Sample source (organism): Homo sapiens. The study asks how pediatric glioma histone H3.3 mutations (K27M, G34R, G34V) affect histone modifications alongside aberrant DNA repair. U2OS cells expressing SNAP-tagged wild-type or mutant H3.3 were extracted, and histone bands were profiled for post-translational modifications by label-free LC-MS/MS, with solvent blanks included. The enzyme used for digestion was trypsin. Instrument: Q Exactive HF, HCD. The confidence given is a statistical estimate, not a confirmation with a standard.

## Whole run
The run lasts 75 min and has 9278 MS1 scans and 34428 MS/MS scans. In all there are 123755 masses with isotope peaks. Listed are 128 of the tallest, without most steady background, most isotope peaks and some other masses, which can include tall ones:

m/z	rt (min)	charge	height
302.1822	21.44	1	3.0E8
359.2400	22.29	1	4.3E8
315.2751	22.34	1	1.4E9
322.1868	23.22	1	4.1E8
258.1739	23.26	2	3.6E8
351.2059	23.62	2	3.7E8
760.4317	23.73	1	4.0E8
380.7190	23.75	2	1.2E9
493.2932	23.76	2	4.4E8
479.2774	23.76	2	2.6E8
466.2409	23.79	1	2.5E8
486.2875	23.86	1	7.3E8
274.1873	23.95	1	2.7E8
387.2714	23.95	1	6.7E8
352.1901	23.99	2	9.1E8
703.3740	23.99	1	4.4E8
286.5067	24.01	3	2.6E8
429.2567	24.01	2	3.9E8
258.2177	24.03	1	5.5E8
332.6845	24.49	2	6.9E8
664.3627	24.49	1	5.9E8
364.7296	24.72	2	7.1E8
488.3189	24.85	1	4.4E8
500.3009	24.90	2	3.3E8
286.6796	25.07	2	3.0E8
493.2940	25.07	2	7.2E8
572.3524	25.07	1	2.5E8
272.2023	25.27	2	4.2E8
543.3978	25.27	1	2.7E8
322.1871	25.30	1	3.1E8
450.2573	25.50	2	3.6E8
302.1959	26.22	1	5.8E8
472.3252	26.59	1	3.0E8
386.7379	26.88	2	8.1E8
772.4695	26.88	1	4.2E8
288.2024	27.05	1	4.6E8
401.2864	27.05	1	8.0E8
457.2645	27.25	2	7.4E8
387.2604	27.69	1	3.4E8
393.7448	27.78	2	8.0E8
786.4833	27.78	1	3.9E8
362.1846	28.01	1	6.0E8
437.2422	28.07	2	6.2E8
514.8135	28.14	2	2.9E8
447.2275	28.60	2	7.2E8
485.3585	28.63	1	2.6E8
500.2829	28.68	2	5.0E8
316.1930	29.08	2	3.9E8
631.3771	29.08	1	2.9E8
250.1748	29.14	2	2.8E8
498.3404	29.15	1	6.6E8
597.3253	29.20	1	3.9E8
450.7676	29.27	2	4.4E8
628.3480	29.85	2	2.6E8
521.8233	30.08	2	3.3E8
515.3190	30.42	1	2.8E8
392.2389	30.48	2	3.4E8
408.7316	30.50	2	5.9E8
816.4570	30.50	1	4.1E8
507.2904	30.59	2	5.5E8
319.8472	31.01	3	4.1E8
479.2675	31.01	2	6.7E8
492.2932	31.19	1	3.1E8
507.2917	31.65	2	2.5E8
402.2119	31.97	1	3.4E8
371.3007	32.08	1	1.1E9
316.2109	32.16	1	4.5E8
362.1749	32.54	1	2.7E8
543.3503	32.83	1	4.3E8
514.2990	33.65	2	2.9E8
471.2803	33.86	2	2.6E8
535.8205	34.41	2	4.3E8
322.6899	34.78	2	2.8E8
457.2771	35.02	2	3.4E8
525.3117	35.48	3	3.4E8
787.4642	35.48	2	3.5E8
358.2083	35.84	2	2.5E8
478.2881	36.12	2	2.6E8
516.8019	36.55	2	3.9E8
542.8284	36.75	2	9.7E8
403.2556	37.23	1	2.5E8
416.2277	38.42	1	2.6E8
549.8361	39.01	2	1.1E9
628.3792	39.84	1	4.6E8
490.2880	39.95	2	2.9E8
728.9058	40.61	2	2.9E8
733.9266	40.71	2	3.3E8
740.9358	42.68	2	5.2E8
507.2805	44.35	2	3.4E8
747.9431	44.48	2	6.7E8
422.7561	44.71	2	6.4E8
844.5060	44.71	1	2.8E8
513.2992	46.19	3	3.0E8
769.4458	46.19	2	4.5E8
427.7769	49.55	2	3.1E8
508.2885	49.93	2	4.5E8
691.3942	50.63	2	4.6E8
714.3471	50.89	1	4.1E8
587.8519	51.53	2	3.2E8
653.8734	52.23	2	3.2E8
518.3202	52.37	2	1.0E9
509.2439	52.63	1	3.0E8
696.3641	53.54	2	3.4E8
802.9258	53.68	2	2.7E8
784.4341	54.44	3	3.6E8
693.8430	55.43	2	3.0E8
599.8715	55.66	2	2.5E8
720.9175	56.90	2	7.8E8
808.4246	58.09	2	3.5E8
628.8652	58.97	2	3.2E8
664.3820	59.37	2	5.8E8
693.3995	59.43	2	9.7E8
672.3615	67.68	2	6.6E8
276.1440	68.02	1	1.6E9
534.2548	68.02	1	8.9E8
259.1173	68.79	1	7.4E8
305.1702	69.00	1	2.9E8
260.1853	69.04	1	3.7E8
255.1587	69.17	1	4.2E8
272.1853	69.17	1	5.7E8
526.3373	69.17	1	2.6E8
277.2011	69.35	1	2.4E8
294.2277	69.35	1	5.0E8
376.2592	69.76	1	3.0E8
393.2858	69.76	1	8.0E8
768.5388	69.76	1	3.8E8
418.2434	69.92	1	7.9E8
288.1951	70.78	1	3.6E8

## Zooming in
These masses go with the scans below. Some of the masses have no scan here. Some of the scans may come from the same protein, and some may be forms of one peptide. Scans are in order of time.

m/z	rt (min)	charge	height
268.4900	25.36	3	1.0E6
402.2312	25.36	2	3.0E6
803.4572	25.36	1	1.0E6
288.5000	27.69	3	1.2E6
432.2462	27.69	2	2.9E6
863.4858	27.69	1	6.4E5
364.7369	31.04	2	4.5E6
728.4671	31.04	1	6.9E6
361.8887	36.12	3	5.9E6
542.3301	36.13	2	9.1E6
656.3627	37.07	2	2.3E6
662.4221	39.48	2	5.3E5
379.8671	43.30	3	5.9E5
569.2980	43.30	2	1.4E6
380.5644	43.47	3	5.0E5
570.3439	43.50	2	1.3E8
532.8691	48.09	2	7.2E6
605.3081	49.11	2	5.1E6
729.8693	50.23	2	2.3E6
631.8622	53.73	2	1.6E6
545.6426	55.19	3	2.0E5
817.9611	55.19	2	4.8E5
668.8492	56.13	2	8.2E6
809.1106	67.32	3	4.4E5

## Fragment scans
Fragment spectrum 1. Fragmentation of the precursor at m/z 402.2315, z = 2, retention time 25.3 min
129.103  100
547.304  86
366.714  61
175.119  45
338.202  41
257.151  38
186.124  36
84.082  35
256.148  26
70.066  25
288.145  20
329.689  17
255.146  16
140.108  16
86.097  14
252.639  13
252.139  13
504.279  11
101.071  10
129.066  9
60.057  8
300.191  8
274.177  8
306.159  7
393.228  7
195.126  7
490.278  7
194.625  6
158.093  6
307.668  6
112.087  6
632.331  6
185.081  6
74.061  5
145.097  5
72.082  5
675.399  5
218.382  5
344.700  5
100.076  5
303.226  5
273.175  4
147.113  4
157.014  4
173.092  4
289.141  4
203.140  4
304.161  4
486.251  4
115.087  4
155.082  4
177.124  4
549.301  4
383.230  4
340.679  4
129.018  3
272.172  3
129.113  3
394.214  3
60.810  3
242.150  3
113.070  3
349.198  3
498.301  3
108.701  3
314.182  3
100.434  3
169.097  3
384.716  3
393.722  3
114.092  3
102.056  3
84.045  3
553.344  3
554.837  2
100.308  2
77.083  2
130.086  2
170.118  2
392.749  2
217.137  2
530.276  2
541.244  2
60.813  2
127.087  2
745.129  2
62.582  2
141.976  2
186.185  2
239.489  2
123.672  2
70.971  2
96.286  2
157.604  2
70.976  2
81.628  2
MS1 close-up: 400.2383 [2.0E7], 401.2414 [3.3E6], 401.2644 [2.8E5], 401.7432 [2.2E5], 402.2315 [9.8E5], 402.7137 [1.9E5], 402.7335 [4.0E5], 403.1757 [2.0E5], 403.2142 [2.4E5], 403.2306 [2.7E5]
Assigned peaks:
Imm-K-NH3: 84.082
a2: 101.071
Imm-R-NH3: 112.087
b2: 129.066
Imm-R: 129.113
y1-NH3: 158.093
y1: 175.119
y2: 306.159
b4: 314.182
y5-NH3 2+: 329.689
y5 2+: 338.202
y6 2+: 366.714
precursor-H2O 2+: 393.228
precursor-NH3 2+: 393.722
y3: 490.278
b5: 498.301
y4-NH3: 530.276
y4: 547.304
y5: 675.399
Ranked matches:
* AGKGK(+56.03)MR (90%)

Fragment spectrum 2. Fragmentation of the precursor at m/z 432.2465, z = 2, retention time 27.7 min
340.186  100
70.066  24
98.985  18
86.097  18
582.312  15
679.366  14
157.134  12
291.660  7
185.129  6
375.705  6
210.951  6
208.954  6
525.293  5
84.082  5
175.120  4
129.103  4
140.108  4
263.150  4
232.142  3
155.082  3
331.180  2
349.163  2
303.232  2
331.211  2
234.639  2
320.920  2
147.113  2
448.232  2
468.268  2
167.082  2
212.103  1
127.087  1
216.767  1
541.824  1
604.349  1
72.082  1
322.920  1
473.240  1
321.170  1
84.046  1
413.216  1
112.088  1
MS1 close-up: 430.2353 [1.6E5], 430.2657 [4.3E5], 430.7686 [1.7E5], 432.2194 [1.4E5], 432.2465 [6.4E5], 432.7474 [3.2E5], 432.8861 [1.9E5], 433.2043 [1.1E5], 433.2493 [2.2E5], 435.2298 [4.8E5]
Assigned peaks:
Imm-P: 70.066
Imm-V: 72.082
Imm-L/I: 86.097
Imm-R-NH3: 112.088
internal-PG-CO: 127.087
internal-PG: 155.082
a2: 157.134
y1: 175.120
b2: 185.129
internal-PGG: 212.103
y2: 232.142
y4 2+: 234.639
y5 2+: 263.150
y6 2+: 291.660
y3: 331.211
y7 2+: 340.186
internal-PGGH: 349.163
y8 2+: 375.705
internal-PGGHV: 448.232
y4: 468.268
y5: 525.293
y6: 582.312
y7: 679.366
Ranked matches:
* LAPGGHVGR (99%)

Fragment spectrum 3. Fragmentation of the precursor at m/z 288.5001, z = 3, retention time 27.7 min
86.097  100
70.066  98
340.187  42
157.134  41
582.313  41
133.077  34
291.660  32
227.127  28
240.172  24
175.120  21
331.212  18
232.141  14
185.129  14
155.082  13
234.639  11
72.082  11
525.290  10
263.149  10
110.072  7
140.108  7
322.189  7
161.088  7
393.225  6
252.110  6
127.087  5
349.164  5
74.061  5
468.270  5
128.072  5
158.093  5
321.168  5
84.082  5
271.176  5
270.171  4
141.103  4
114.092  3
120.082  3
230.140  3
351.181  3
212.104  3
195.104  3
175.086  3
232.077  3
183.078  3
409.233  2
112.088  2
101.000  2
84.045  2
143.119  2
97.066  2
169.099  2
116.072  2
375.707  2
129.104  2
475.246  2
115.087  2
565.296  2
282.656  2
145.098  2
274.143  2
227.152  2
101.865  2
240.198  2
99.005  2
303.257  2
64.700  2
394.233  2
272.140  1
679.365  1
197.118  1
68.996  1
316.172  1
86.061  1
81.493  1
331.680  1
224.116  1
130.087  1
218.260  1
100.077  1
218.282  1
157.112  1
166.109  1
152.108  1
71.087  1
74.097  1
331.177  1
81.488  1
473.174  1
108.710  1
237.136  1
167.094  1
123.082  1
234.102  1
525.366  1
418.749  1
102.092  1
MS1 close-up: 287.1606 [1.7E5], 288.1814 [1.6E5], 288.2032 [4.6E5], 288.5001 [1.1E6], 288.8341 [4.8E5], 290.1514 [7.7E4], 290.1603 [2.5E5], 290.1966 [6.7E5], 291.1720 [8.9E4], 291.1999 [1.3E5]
Same neutral mass as scan 2, at another charge and at about the same time. Shared peaks include scan 2's y4 2+, y5, y5 2+, y6, y6 2+, y7, y7 2+ and y8 2+.
Assigned peaks:
Imm-P: 70.066
Imm-V: 72.082
Imm-L/I: 86.097
Imm-H: 110.072
Imm-R-NH3: 112.088
internal-PG-CO: 127.087
internal-AP-CO: 141.103
internal-PG: 155.082
a2: 157.134
y1-NH3: 158.093
y3 2+: 166.109
internal-AP: 169.099
y1: 175.120
b2: 185.129
internal-PGG: 212.104
y7 3+: 227.127
y2: 232.141
y4 2+: 234.639
internal-HV: 237.136
internal-GGH: 252.110
y5 2+: 263.149
y6 2+: 291.660
y3: 331.212
y7 2+: 340.187
internal-PGGH: 349.164
internal-GGHV: 351.181
y8 2+: 375.707
y4: 468.270
y5: 525.290
y6: 582.313
y7: 679.365
Ranked matches:
* LAPGGHVGR (99%)

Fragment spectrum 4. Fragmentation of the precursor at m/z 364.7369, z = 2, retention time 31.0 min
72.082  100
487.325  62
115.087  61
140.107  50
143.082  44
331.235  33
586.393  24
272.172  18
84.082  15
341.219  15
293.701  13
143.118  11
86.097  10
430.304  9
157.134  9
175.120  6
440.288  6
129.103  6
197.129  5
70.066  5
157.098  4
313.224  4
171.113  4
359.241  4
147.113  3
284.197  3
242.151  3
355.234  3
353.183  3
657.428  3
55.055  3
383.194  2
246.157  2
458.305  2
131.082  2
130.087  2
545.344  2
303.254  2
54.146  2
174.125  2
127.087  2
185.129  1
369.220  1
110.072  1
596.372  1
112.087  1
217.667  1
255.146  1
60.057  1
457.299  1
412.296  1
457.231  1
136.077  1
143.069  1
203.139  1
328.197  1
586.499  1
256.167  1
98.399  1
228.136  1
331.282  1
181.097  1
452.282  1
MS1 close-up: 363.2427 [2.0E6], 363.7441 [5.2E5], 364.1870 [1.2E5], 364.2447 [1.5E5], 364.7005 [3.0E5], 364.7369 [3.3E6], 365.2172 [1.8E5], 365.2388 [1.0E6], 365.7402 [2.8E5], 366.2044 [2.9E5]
Assigned peaks:
Imm-V: 72.082
Imm-K-NH3: 84.082
a2: 115.087
y1-H2O: 129.103
y1-NH3: 130.087
b2: 143.082
internal-AV-CO: 143.118
y1: 147.113
internal-VG: 157.098
internal-AV: 171.113
internal-AVG: 228.136
b3: 242.151
internal-VGV: 256.167
internal-VK(+56.03): 284.197
y5 2+: 293.701
y2-H2O: 313.224
y2: 331.235
internal-GVK(+56.03): 341.219
y3-H2O: 412.296
y3: 430.304
internal-VGVK(+56.03): 440.288
y4: 487.325
y5: 586.393
y6: 657.428
Ranked matches:
* AAVGVK(+56.03)K (90%)

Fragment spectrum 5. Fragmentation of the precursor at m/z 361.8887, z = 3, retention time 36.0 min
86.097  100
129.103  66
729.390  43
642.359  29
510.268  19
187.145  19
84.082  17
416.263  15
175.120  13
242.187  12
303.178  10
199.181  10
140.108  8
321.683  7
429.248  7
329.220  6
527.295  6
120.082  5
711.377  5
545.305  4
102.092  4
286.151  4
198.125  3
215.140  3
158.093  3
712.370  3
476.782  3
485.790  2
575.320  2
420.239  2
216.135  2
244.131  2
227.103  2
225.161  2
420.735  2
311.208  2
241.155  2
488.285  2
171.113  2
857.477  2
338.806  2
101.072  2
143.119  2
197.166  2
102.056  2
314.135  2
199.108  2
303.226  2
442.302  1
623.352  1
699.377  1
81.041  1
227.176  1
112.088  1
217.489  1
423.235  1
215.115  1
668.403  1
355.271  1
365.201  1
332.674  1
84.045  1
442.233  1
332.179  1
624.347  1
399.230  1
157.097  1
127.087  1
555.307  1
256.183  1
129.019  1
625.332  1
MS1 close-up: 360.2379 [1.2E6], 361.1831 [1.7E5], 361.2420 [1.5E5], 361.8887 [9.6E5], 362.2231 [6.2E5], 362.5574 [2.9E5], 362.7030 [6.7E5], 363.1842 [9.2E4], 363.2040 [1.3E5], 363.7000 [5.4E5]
Assigned peaks:
Imm-E-H2O: 84.045
Imm-K-NH3: 84.082
Imm-L/I: 86.097
Imm-Q: 101.072
Imm-E: 102.056
Imm-R-NH3: 112.088
y1-NH3: 158.093
y1: 175.120
internal-KS-H2O: 198.125
internal-PE-CO: 199.108
a2: 199.181
internal-KS: 216.135
internal-PE: 227.103
b2: 227.176
internal-LK: 242.187
y2-NH3: 286.151
y2: 303.178
internal-LKS-H2O: 311.208
internal-SPE: 314.135
y5 2+: 321.683
internal-LKS: 329.220
b3: 355.271
y6 2+: 365.201
y3: 416.263
y7-H2O 2+: 420.239
y7-NH3 2+: 420.735
y7 2+: 429.248
internal-KSPE: 442.233
b4: 442.302
y8-H2O 2+: 476.782
y8 2+: 485.790
y4-H2O: 527.295
y4: 545.305
y5-H2O: 624.347
y5-NH3: 625.332
y5: 642.359
b6: 668.403
y6-H2O: 711.377
y6-NH3: 712.370
y6: 729.390
Ranked matches:
* ILKSPEIQR (99%)

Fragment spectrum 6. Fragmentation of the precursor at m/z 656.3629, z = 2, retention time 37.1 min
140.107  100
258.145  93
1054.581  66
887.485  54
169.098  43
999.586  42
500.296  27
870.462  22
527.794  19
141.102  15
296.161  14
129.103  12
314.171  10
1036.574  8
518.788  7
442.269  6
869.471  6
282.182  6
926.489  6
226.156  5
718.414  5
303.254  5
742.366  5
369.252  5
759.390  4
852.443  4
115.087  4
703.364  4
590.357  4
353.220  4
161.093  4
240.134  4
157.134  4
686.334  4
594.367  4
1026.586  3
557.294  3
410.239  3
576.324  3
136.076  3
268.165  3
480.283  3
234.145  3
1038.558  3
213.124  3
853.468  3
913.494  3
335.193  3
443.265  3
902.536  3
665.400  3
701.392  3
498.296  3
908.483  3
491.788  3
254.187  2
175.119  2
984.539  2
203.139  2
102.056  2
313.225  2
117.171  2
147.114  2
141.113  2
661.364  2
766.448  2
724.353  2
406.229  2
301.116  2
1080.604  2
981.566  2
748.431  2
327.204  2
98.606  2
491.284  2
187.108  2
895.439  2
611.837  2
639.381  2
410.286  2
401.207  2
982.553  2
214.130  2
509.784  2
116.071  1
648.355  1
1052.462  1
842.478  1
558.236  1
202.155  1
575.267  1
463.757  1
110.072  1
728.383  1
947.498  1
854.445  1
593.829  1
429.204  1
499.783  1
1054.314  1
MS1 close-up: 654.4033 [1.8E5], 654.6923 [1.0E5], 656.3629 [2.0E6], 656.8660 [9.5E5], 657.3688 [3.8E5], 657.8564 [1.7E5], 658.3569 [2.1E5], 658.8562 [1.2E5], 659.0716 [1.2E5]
Assigned peaks:
Imm-E: 102.056
y2: 161.093
b2: 226.156
y3-H2O: 240.134
y3: 258.145
b3: 327.204
internal-K(+56.03)PA: 353.220
b4-H2O: 410.239
y4: 442.269
internal-EK(+56.03)K(+56.03)-H2O: 480.283
internal-EK(+56.03)K(+56.03): 498.296
b8-H2O 2+: 518.788
b8 2+: 527.794
b5: 557.294
b9 2+: 576.324
b10 2+: 611.837
b6: 686.334
internal-PTTEEK(+56.03): 742.366
b7-H2O: 852.443
b7: 870.462
a8: 1026.586
b8-H2O: 1036.574
b8: 1054.581
Ranked matches:
* KPTTEEK(+56.03)K(+56.03)PAA (90%)

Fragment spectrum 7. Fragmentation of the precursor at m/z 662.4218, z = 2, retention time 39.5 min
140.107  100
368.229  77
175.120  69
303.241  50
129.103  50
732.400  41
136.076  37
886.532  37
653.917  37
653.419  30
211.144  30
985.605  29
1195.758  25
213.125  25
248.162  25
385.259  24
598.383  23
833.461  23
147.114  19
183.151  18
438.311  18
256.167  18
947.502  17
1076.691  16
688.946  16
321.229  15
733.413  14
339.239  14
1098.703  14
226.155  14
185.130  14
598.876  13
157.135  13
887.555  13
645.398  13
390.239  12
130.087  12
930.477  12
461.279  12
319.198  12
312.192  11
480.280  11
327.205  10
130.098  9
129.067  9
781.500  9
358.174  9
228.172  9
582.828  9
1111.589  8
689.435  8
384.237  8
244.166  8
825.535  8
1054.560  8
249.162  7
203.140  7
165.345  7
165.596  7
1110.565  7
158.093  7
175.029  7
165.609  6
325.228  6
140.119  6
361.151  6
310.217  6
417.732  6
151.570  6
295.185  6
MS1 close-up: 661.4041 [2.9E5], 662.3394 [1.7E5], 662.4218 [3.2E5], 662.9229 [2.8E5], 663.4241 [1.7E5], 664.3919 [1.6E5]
Assigned peaks:
y1-H2O: 129.103
y1-NH3: 130.087
y1: 147.114
b2: 226.155
y2: 248.162
internal-PLV: 310.217
y3: 319.198
b3-H2O: 321.229
internal-K(+56.03)AA: 327.205
b3: 339.239
y4: 390.239
b4: 438.311
y5: 461.279
y11 2+: 598.383
y6: 645.398
precursor-H2O 2+: 653.419
precursor-NH3 2+: 653.917
y8: 886.532
y9: 985.605
b10: 1076.691
y10: 1098.703
y11: 1195.758
Ranked matches:
* KPLVGK(+56.03)K(+56.03)AAATK (90%)

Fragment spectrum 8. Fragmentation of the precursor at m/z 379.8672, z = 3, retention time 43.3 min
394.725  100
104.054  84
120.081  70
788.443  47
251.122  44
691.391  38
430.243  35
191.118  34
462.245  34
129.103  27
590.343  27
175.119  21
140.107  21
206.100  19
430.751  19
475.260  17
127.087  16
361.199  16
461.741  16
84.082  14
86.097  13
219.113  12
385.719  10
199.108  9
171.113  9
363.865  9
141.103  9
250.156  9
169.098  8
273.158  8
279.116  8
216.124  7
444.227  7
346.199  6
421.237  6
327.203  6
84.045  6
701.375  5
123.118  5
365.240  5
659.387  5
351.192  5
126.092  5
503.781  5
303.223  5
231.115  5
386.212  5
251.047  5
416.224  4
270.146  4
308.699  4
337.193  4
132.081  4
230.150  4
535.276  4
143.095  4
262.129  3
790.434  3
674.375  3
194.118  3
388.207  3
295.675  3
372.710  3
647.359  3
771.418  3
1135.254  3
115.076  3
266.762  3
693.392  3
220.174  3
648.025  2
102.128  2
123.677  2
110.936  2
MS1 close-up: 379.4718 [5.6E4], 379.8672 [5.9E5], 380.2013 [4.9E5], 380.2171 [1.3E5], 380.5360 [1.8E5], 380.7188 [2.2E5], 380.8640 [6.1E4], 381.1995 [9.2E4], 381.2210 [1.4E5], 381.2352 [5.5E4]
Assigned peaks:
Imm-K-NH3: 84.082
Imm-M: 104.054
Imm-F: 120.081
internal-AP-CO: 141.103
internal-AP: 169.098
internal-PT-CO: 171.113
y1: 175.119
internal-FA-CO: 191.118
internal-PT: 199.108
internal-FA: 219.113
internal-TK: 230.150
a2: 251.122
internal-APT: 270.146
b2: 279.116
y4 2+: 295.675
internal-PTK: 327.203
y5-H2O 2+: 337.193
y5 2+: 346.199
y2: 361.199
y6-H2O 2+: 385.719
y6-NH3 2+: 386.212
y6 2+: 394.725
y7-H2O 2+: 421.237
y7 2+: 430.243
y3: 462.245
y8 2+: 503.781
y4: 590.343
y5: 691.391
y6-NH3: 771.418
y6: 788.443
Ranked matches:
* MFAPTKTWR (99%)

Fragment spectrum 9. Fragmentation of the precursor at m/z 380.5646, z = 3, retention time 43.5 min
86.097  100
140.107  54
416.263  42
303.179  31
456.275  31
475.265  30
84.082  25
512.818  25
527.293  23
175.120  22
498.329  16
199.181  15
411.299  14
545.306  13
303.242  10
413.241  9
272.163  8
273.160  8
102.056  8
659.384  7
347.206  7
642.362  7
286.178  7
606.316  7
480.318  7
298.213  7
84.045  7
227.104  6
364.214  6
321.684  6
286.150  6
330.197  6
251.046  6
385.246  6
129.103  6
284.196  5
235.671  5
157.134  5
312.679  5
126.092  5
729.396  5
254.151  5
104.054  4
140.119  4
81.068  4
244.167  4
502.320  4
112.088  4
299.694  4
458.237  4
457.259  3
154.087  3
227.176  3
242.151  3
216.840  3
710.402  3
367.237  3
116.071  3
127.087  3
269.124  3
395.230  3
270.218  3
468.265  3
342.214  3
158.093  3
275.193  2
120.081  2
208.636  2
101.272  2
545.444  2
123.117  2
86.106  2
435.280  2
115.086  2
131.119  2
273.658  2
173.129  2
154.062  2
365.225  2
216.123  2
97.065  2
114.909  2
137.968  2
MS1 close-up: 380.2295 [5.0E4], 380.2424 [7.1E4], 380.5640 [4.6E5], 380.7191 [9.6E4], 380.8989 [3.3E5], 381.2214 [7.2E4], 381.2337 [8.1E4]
Against scan 5, this peptide measures about 56.03 Da heavier. The peaks in common include scan 5's b2, y1, y2, y3, y4, y5, y5 2+ and y6. Moved by the same mass, divided by the ion's charge: scan 5's b3 to 411.299, b4 to 498.329, y7 2+ to 457.259.
Assigned peaks:
Imm-E-H2O: 84.045
Imm-L/I: 86.097
Imm-E: 102.056
Imm-R-NH3: 112.088
y1-NH3: 158.093
y1: 175.120
a2: 199.181
y3 2+: 208.636
internal-PE: 227.104
b2: 227.176
internal-IQ: 242.151
internal-K(+56.03)S-CO: 244.167
internal-K(+56.03)S-H2O: 254.151
internal-LK(+56.03)-CO: 270.218
internal-K(+56.03)S: 272.163
y4 2+: 273.160
y2-NH3: 286.150
internal-LK(+56.03): 298.213
y2: 303.179
y5-H2O 2+: 312.679
y5 2+: 321.684
internal-LK(+56.03)S-H2O: 367.237
internal-LK(+56.03)S: 385.246
b3: 411.299
y3: 416.263
y7 2+: 457.259
b4-H2O: 480.318
b4: 498.329
y4-H2O: 527.293
y4: 545.306
y5: 642.362
y6: 729.396
Ranked matches:
* ILK(+56.03)SPEIQR (90%)

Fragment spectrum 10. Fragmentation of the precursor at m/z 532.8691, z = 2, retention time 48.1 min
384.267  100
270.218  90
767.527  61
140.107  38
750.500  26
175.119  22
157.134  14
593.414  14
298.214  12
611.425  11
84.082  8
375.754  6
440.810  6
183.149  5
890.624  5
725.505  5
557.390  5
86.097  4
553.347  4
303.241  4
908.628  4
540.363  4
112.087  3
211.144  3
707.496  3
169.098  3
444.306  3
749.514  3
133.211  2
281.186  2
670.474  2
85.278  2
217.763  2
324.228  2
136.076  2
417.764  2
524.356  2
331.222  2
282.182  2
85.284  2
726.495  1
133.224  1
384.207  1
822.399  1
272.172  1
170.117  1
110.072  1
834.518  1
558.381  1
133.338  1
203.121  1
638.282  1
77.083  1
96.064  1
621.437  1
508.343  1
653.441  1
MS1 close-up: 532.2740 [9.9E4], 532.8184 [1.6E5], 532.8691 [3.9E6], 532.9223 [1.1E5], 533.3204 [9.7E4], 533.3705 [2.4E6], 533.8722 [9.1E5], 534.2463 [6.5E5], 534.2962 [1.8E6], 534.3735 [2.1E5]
Assigned peaks:
Imm-L/I: 86.097
Imm-R-NH3: 112.087
a1: 157.134
y1: 175.119
internal-IP-CO: 183.149
internal-IP: 211.144
a2: 270.218
b2-NH3: 281.186
b2: 298.214
internal-IPI: 324.228
y2: 331.222
y6-NH3 2+: 375.754
y6 2+: 384.267
y7 2+: 440.810
y3: 444.306
precursor-NH3 2+: 524.356
y4-NH3: 540.363
y4: 557.390
internal-PIIIR: 593.414
b5: 621.437
y5-NH3: 653.441
y5: 670.474
y6-NH3: 750.500
y6: 767.527
b7: 890.624
Ranked matches:
* K(+56.03)IPIIIRR (80%)
* (+56.03)-KIPIIIRR (10%)
The fragments leave the site open.

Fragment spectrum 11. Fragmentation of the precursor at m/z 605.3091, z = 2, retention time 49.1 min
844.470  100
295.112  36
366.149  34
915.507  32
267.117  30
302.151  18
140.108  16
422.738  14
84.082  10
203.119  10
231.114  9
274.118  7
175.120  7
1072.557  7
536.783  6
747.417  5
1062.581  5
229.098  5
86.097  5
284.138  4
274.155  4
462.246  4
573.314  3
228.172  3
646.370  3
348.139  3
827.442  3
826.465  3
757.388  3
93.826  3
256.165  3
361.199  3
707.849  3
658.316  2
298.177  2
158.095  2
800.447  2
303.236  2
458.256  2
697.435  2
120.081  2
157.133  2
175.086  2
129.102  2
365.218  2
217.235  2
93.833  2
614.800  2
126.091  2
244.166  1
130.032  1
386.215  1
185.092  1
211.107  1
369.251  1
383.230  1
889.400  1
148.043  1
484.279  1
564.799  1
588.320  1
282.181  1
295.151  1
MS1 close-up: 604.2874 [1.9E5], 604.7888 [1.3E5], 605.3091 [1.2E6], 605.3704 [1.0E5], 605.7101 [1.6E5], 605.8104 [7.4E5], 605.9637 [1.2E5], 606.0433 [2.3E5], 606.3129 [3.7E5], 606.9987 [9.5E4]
Against scan 8, the neutral mass is about 72.02 Da heavier. Shared peaks include that scan's y1, y2 and y3.
Assigned peaks:
Imm-F: 120.081
y1-NH3: 158.095
y1: 175.120
b2-CH4SO: 231.114
a2: 267.117
b2: 295.112
b3-CH4SO: 302.151
b3-H2O: 348.139
y2: 361.199
internal-PTK(+56.03)-H2O: 365.218
b3: 366.149
internal-PTK(+56.03): 383.230
y6 2+: 422.738
y7 2+: 458.256
y3: 462.246
internal-PTK(+56.03)T: 484.279
precursor-CH4SO 2+: 573.314
y4: 646.370
y5: 747.417
y6-H2O: 826.465
y6-NH3: 827.442
y6: 844.470
y7: 915.507
y8: 1062.581
Ranked matches:
* M(+15.99)FAPTK(+56.03)TWR (90%)

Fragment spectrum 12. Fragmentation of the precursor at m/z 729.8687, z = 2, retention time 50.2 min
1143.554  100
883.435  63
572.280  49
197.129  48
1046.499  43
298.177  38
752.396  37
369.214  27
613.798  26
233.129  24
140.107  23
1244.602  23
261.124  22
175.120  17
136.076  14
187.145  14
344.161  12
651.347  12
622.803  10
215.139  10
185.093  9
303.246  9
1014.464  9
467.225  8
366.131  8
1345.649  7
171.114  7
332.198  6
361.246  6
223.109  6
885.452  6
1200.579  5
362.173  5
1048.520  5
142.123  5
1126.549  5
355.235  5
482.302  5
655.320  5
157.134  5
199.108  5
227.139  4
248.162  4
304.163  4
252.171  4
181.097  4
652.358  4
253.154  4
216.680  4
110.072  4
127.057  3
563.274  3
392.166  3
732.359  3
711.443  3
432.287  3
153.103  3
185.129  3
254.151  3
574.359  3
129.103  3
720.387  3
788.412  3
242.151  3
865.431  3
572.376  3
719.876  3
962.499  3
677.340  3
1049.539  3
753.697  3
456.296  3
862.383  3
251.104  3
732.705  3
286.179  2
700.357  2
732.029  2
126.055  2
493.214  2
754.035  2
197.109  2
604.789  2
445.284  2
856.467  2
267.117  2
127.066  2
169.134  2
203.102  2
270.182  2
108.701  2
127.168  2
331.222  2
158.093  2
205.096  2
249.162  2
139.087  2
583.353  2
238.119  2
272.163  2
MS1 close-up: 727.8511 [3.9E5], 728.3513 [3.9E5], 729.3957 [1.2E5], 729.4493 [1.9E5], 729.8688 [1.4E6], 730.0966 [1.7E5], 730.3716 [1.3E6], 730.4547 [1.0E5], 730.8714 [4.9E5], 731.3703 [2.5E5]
Assigned peaks:
Imm-Y: 136.076
y1-NH3: 158.093
internal-TP-CO: 171.114
y1: 175.120
internal-TP-H2O: 181.097
internal-TT-H2O: 185.093
a2: 187.145
b2-H2O: 197.129
internal-TP: 199.108
internal-TT: 203.102
b2: 215.139
internal-PY-CO: 233.129
internal-PY: 261.124
internal-TK(+56.03): 286.179
b3-H2O: 298.177
y2: 304.163
internal-TPY-H2O: 344.161
internal-TPY: 362.173
internal-PYM: 392.166
y3: 467.225
internal-TPYM: 493.214
y8-H2O 2+: 563.274
y8 2+: 572.280
y9-H2O 2+: 613.798
y9 2+: 622.803
y4: 651.347
y5: 752.396
y6-H2O: 865.431
y6: 883.435
y7: 1046.499
y8: 1143.554
y9: 1244.602
y10: 1345.649
Ranked matches:
* ITTPYMTK(+56.03)YER (90%)

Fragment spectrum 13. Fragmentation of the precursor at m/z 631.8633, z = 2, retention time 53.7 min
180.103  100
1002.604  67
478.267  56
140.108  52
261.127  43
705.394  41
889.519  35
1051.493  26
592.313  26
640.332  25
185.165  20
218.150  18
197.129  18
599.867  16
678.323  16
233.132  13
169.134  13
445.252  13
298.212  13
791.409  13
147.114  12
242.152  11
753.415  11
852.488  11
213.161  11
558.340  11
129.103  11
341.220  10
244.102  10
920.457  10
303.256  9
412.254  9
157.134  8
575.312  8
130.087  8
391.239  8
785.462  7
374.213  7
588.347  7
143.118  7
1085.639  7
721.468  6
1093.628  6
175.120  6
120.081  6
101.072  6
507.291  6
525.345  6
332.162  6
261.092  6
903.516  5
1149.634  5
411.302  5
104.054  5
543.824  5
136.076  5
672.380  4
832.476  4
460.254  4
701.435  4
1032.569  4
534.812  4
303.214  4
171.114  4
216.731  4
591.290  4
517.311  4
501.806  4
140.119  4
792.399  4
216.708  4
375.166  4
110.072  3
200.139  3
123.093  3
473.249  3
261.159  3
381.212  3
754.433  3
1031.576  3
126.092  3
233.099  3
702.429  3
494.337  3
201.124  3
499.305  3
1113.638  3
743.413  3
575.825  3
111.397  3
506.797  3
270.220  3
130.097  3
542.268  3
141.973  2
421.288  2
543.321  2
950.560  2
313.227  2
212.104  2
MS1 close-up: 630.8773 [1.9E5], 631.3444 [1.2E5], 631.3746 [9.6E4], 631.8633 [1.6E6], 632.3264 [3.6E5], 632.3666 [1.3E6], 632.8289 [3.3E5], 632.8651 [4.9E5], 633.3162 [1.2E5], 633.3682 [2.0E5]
Assigned peaks:
Imm-M: 104.054
y1-H2O: 129.103
y1-NH3: 130.087
Imm-Y: 136.076
y1: 147.114
b2-CH4SO: 197.129
y2-H2O: 200.139
y2-NH3: 201.124
y2: 218.150
a2: 233.132
b2: 261.127
internal-PYA: 332.162
b3: 374.213
internal-NPY: 375.166
y3: 381.212
internal-K(+56.03)LN: 412.254
internal-M(+15.99)LK(+56.03): 445.252
y4-H2O: 460.254
y4: 478.267
b4-CH4SO: 494.337
y8 2+: 501.806
internal-LK(+56.03)LN: 525.345
b4: 558.340
y5: 592.313
precursor-CH4SO 2+: 599.867
y6: 705.394
b6-CH4SO: 721.468
b6: 785.462
y7: 889.519
y8: 1002.604
y9-CH4SO: 1085.639
y9: 1149.634
Ranked matches:
* IM(+15.99)LK(+56.03)LNPYAK (90%)

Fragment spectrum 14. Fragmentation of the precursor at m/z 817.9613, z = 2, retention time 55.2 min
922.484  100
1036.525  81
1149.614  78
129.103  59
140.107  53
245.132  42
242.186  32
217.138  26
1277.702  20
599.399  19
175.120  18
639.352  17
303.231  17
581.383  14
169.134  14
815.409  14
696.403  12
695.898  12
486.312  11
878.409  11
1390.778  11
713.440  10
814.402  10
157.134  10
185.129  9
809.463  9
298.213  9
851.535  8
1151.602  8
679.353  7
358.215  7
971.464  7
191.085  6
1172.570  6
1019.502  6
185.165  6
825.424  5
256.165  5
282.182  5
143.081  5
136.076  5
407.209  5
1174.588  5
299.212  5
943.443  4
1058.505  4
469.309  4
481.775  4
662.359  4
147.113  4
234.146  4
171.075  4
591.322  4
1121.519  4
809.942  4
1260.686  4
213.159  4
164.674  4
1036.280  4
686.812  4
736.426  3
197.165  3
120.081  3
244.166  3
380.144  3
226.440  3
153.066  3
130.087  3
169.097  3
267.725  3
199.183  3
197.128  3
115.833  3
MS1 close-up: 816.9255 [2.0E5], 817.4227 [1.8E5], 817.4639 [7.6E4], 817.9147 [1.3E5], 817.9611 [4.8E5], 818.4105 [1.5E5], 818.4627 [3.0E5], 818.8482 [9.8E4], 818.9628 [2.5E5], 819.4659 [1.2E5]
Assigned peaks:
Imm-Y: 136.076
y1: 175.120
a2: 217.138
internal-LK: 242.186
b2: 245.132
internal-AK(+56.03): 256.165
b3: 358.215
y3: 407.209
b4: 486.312
b5-H2O: 581.383
y4: 591.322
b5: 599.399
y10 2+: 639.352
y5: 662.359
y11 2+: 695.898
b6-NH3: 696.403
b6: 713.440
y6: 825.424
y7: 922.484
y8-NH3: 1019.502
y8: 1036.525
y9: 1149.614
y10-NH3: 1260.686
y10: 1277.702
y11: 1390.778
Ranked matches:
* IMLKLNPYAK(+56.03)TMR (90%)

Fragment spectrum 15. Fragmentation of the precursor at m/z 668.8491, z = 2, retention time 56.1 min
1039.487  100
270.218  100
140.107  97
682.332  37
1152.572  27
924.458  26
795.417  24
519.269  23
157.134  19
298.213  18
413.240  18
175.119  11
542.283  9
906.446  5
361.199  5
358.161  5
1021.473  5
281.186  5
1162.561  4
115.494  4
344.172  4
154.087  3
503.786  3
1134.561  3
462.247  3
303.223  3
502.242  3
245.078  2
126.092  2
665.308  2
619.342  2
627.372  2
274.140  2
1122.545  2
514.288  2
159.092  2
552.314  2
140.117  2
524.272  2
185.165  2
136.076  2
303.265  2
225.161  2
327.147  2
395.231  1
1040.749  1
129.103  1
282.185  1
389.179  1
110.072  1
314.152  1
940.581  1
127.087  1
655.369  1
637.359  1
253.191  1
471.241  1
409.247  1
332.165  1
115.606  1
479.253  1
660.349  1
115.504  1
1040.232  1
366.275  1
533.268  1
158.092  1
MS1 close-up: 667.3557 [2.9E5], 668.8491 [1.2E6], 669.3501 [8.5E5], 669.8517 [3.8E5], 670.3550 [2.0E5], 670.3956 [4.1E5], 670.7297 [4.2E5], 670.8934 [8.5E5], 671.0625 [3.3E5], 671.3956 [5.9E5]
Assigned peaks:
Imm-Y: 136.076
a1: 157.134
y1-NH3: 158.092
Imm-W: 159.092
y1: 175.119
internal-DE: 245.078
a2: 270.218
b2-NH3: 281.186
b2: 298.213
y2-NH3: 344.172
internal-LDE: 358.161
y2: 361.199
b3-H2O: 395.231
b3: 413.240
y3: 462.247
y4-NH3: 502.242
a4: 514.288
y4: 519.269
b4-H2O: 524.272
b4: 542.283
a5: 627.372
b5-H2O: 637.359
b5: 655.369
y5-NH3: 665.308
y5: 682.332
y6: 795.417
y7-H2O: 906.446
y7: 924.458
y8-H2O: 1021.473
y8: 1039.487
y9-H2O: 1134.561
y9: 1152.572
Ranked matches:
* K(+56.03)LDELYGTWR (90%)

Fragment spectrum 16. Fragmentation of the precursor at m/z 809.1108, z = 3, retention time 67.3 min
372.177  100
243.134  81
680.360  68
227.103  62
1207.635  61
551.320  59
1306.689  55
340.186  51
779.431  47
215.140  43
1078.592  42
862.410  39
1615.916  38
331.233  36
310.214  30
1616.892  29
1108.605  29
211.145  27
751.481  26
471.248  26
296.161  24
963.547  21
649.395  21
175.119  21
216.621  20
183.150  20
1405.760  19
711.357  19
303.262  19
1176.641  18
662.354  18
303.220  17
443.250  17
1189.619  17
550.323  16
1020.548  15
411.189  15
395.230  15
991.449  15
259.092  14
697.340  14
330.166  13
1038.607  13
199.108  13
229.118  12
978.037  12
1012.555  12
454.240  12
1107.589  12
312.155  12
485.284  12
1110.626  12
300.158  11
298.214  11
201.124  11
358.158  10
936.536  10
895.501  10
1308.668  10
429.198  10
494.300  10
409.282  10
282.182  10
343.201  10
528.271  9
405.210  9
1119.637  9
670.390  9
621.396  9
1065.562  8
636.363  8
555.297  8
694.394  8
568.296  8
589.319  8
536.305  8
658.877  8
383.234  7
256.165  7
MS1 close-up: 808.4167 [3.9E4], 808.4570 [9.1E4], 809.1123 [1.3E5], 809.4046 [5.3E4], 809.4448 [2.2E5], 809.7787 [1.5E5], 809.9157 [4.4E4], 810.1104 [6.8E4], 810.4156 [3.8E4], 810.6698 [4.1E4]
Assigned peaks:
internal-LP-CO: 183.150
internal-PE-CO: 199.108
internal-EV-CO: 201.124
internal-LP: 211.145
a2: 215.140
internal-PE: 227.103
internal-EV: 229.118
b2: 243.134
internal-EE: 259.092
internal-DK(+56.03): 300.158
internal-PLV: 310.214
y2: 331.233
internal-PEL: 340.186
internal-EEV: 358.158
b3: 372.177
internal-GYK(+56.03): 405.210
internal-PLVV: 409.282
internal-EDK(+56.03)-H2O: 411.189
internal-EDK(+56.03): 429.198
a4: 443.250
b4: 471.248
y3: 494.300
internal-VEDK(+56.03): 528.271
internal-PELPL: 550.323
y4: 551.320
b5: 568.296
internal-PELPLV: 649.395
y5-H2O: 662.354
y5: 680.360
b6: 697.340
y6: 779.431
y7: 963.547
y16 2+: 978.037
b9: 1020.548
y8: 1078.592
b10: 1119.637
y9-H2O: 1189.619
y9: 1207.635
y10: 1306.689
y11: 1405.760
y13: 1615.916
Ranked matches:
* IEEVPELPLVVEDK(+56.03)VEGYK(+56.03)K (90%)

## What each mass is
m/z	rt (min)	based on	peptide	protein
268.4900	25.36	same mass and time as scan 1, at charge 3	AGKGK(+56.03)MR	RPL4
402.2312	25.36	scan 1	AGKGK(+56.03)MR	RPL4
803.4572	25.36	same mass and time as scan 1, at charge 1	AGKGK(+56.03)MR	RPL4
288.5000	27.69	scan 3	LAPGGHVGR	RPL4
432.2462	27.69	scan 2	LAPGGHVGR	RPL4
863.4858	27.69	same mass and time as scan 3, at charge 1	LAPGGHVGR	RPL4
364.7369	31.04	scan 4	AAVGVK(+56.03)K	RPL4
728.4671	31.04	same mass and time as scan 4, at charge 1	AAVGVK(+56.03)K	RPL4
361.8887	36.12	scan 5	ILKSPEIQR	RPL4
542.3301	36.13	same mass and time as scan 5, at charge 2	ILKSPEIQR	RPL4
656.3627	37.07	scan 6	KPTTEEK(+56.03)K(+56.03)PAA	RPL4
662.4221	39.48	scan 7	KPLVGK(+56.03)K(+56.03)AAATK	RPL4
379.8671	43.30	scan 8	MFAPTKTWR	RPL4
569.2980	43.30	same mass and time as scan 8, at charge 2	MFAPTKTWR	RPL4
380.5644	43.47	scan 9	ILK(+56.03)SPEIQR	RPL4
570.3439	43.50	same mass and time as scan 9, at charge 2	ILK(+56.03)SPEIQR	RPL4
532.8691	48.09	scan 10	K(+56.03)IPIIIRR (site uncertain)	POLR2F
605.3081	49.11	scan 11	M(+15.99)FAPTK(+56.03)TWR	RPL4
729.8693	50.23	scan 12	ITTPYMTK(+56.03)YER	POLR2F
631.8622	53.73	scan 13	IM(+15.99)LK(+56.03)LNPYAK	RPL4
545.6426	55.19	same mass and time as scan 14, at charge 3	IMLKLNPYAK(+56.03)TMR	RPL4
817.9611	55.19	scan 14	IMLKLNPYAK(+56.03)TMR	RPL4
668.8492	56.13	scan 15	K(+56.03)LDELYGTWR	RPL4
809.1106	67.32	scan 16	IEEVPELPLVVEDK(+56.03)VEGYK(+56.03)K	RPL4

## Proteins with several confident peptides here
- Scans 1, 2, 3, 4, 5, 6, 7, 8, 9, 11, 13, 14, 15 and 16: 11 peptides of Large ribosomal subunit protein uL4 (RPL4, P36578). These scans cover residues 101-109, 144-163, 191-197, 240-248, 259-268, 292-300, 324-336, 385-391, 394-405 and 417-427 of its 427 residues.
- Scans 10 and 12: 2 peptides of DNA-directed RNA polymerases I, II, and III subunit RPABC2 (POLR2F, P61218). These scans cover residues 52-62 and 101-108 of its 127 residues.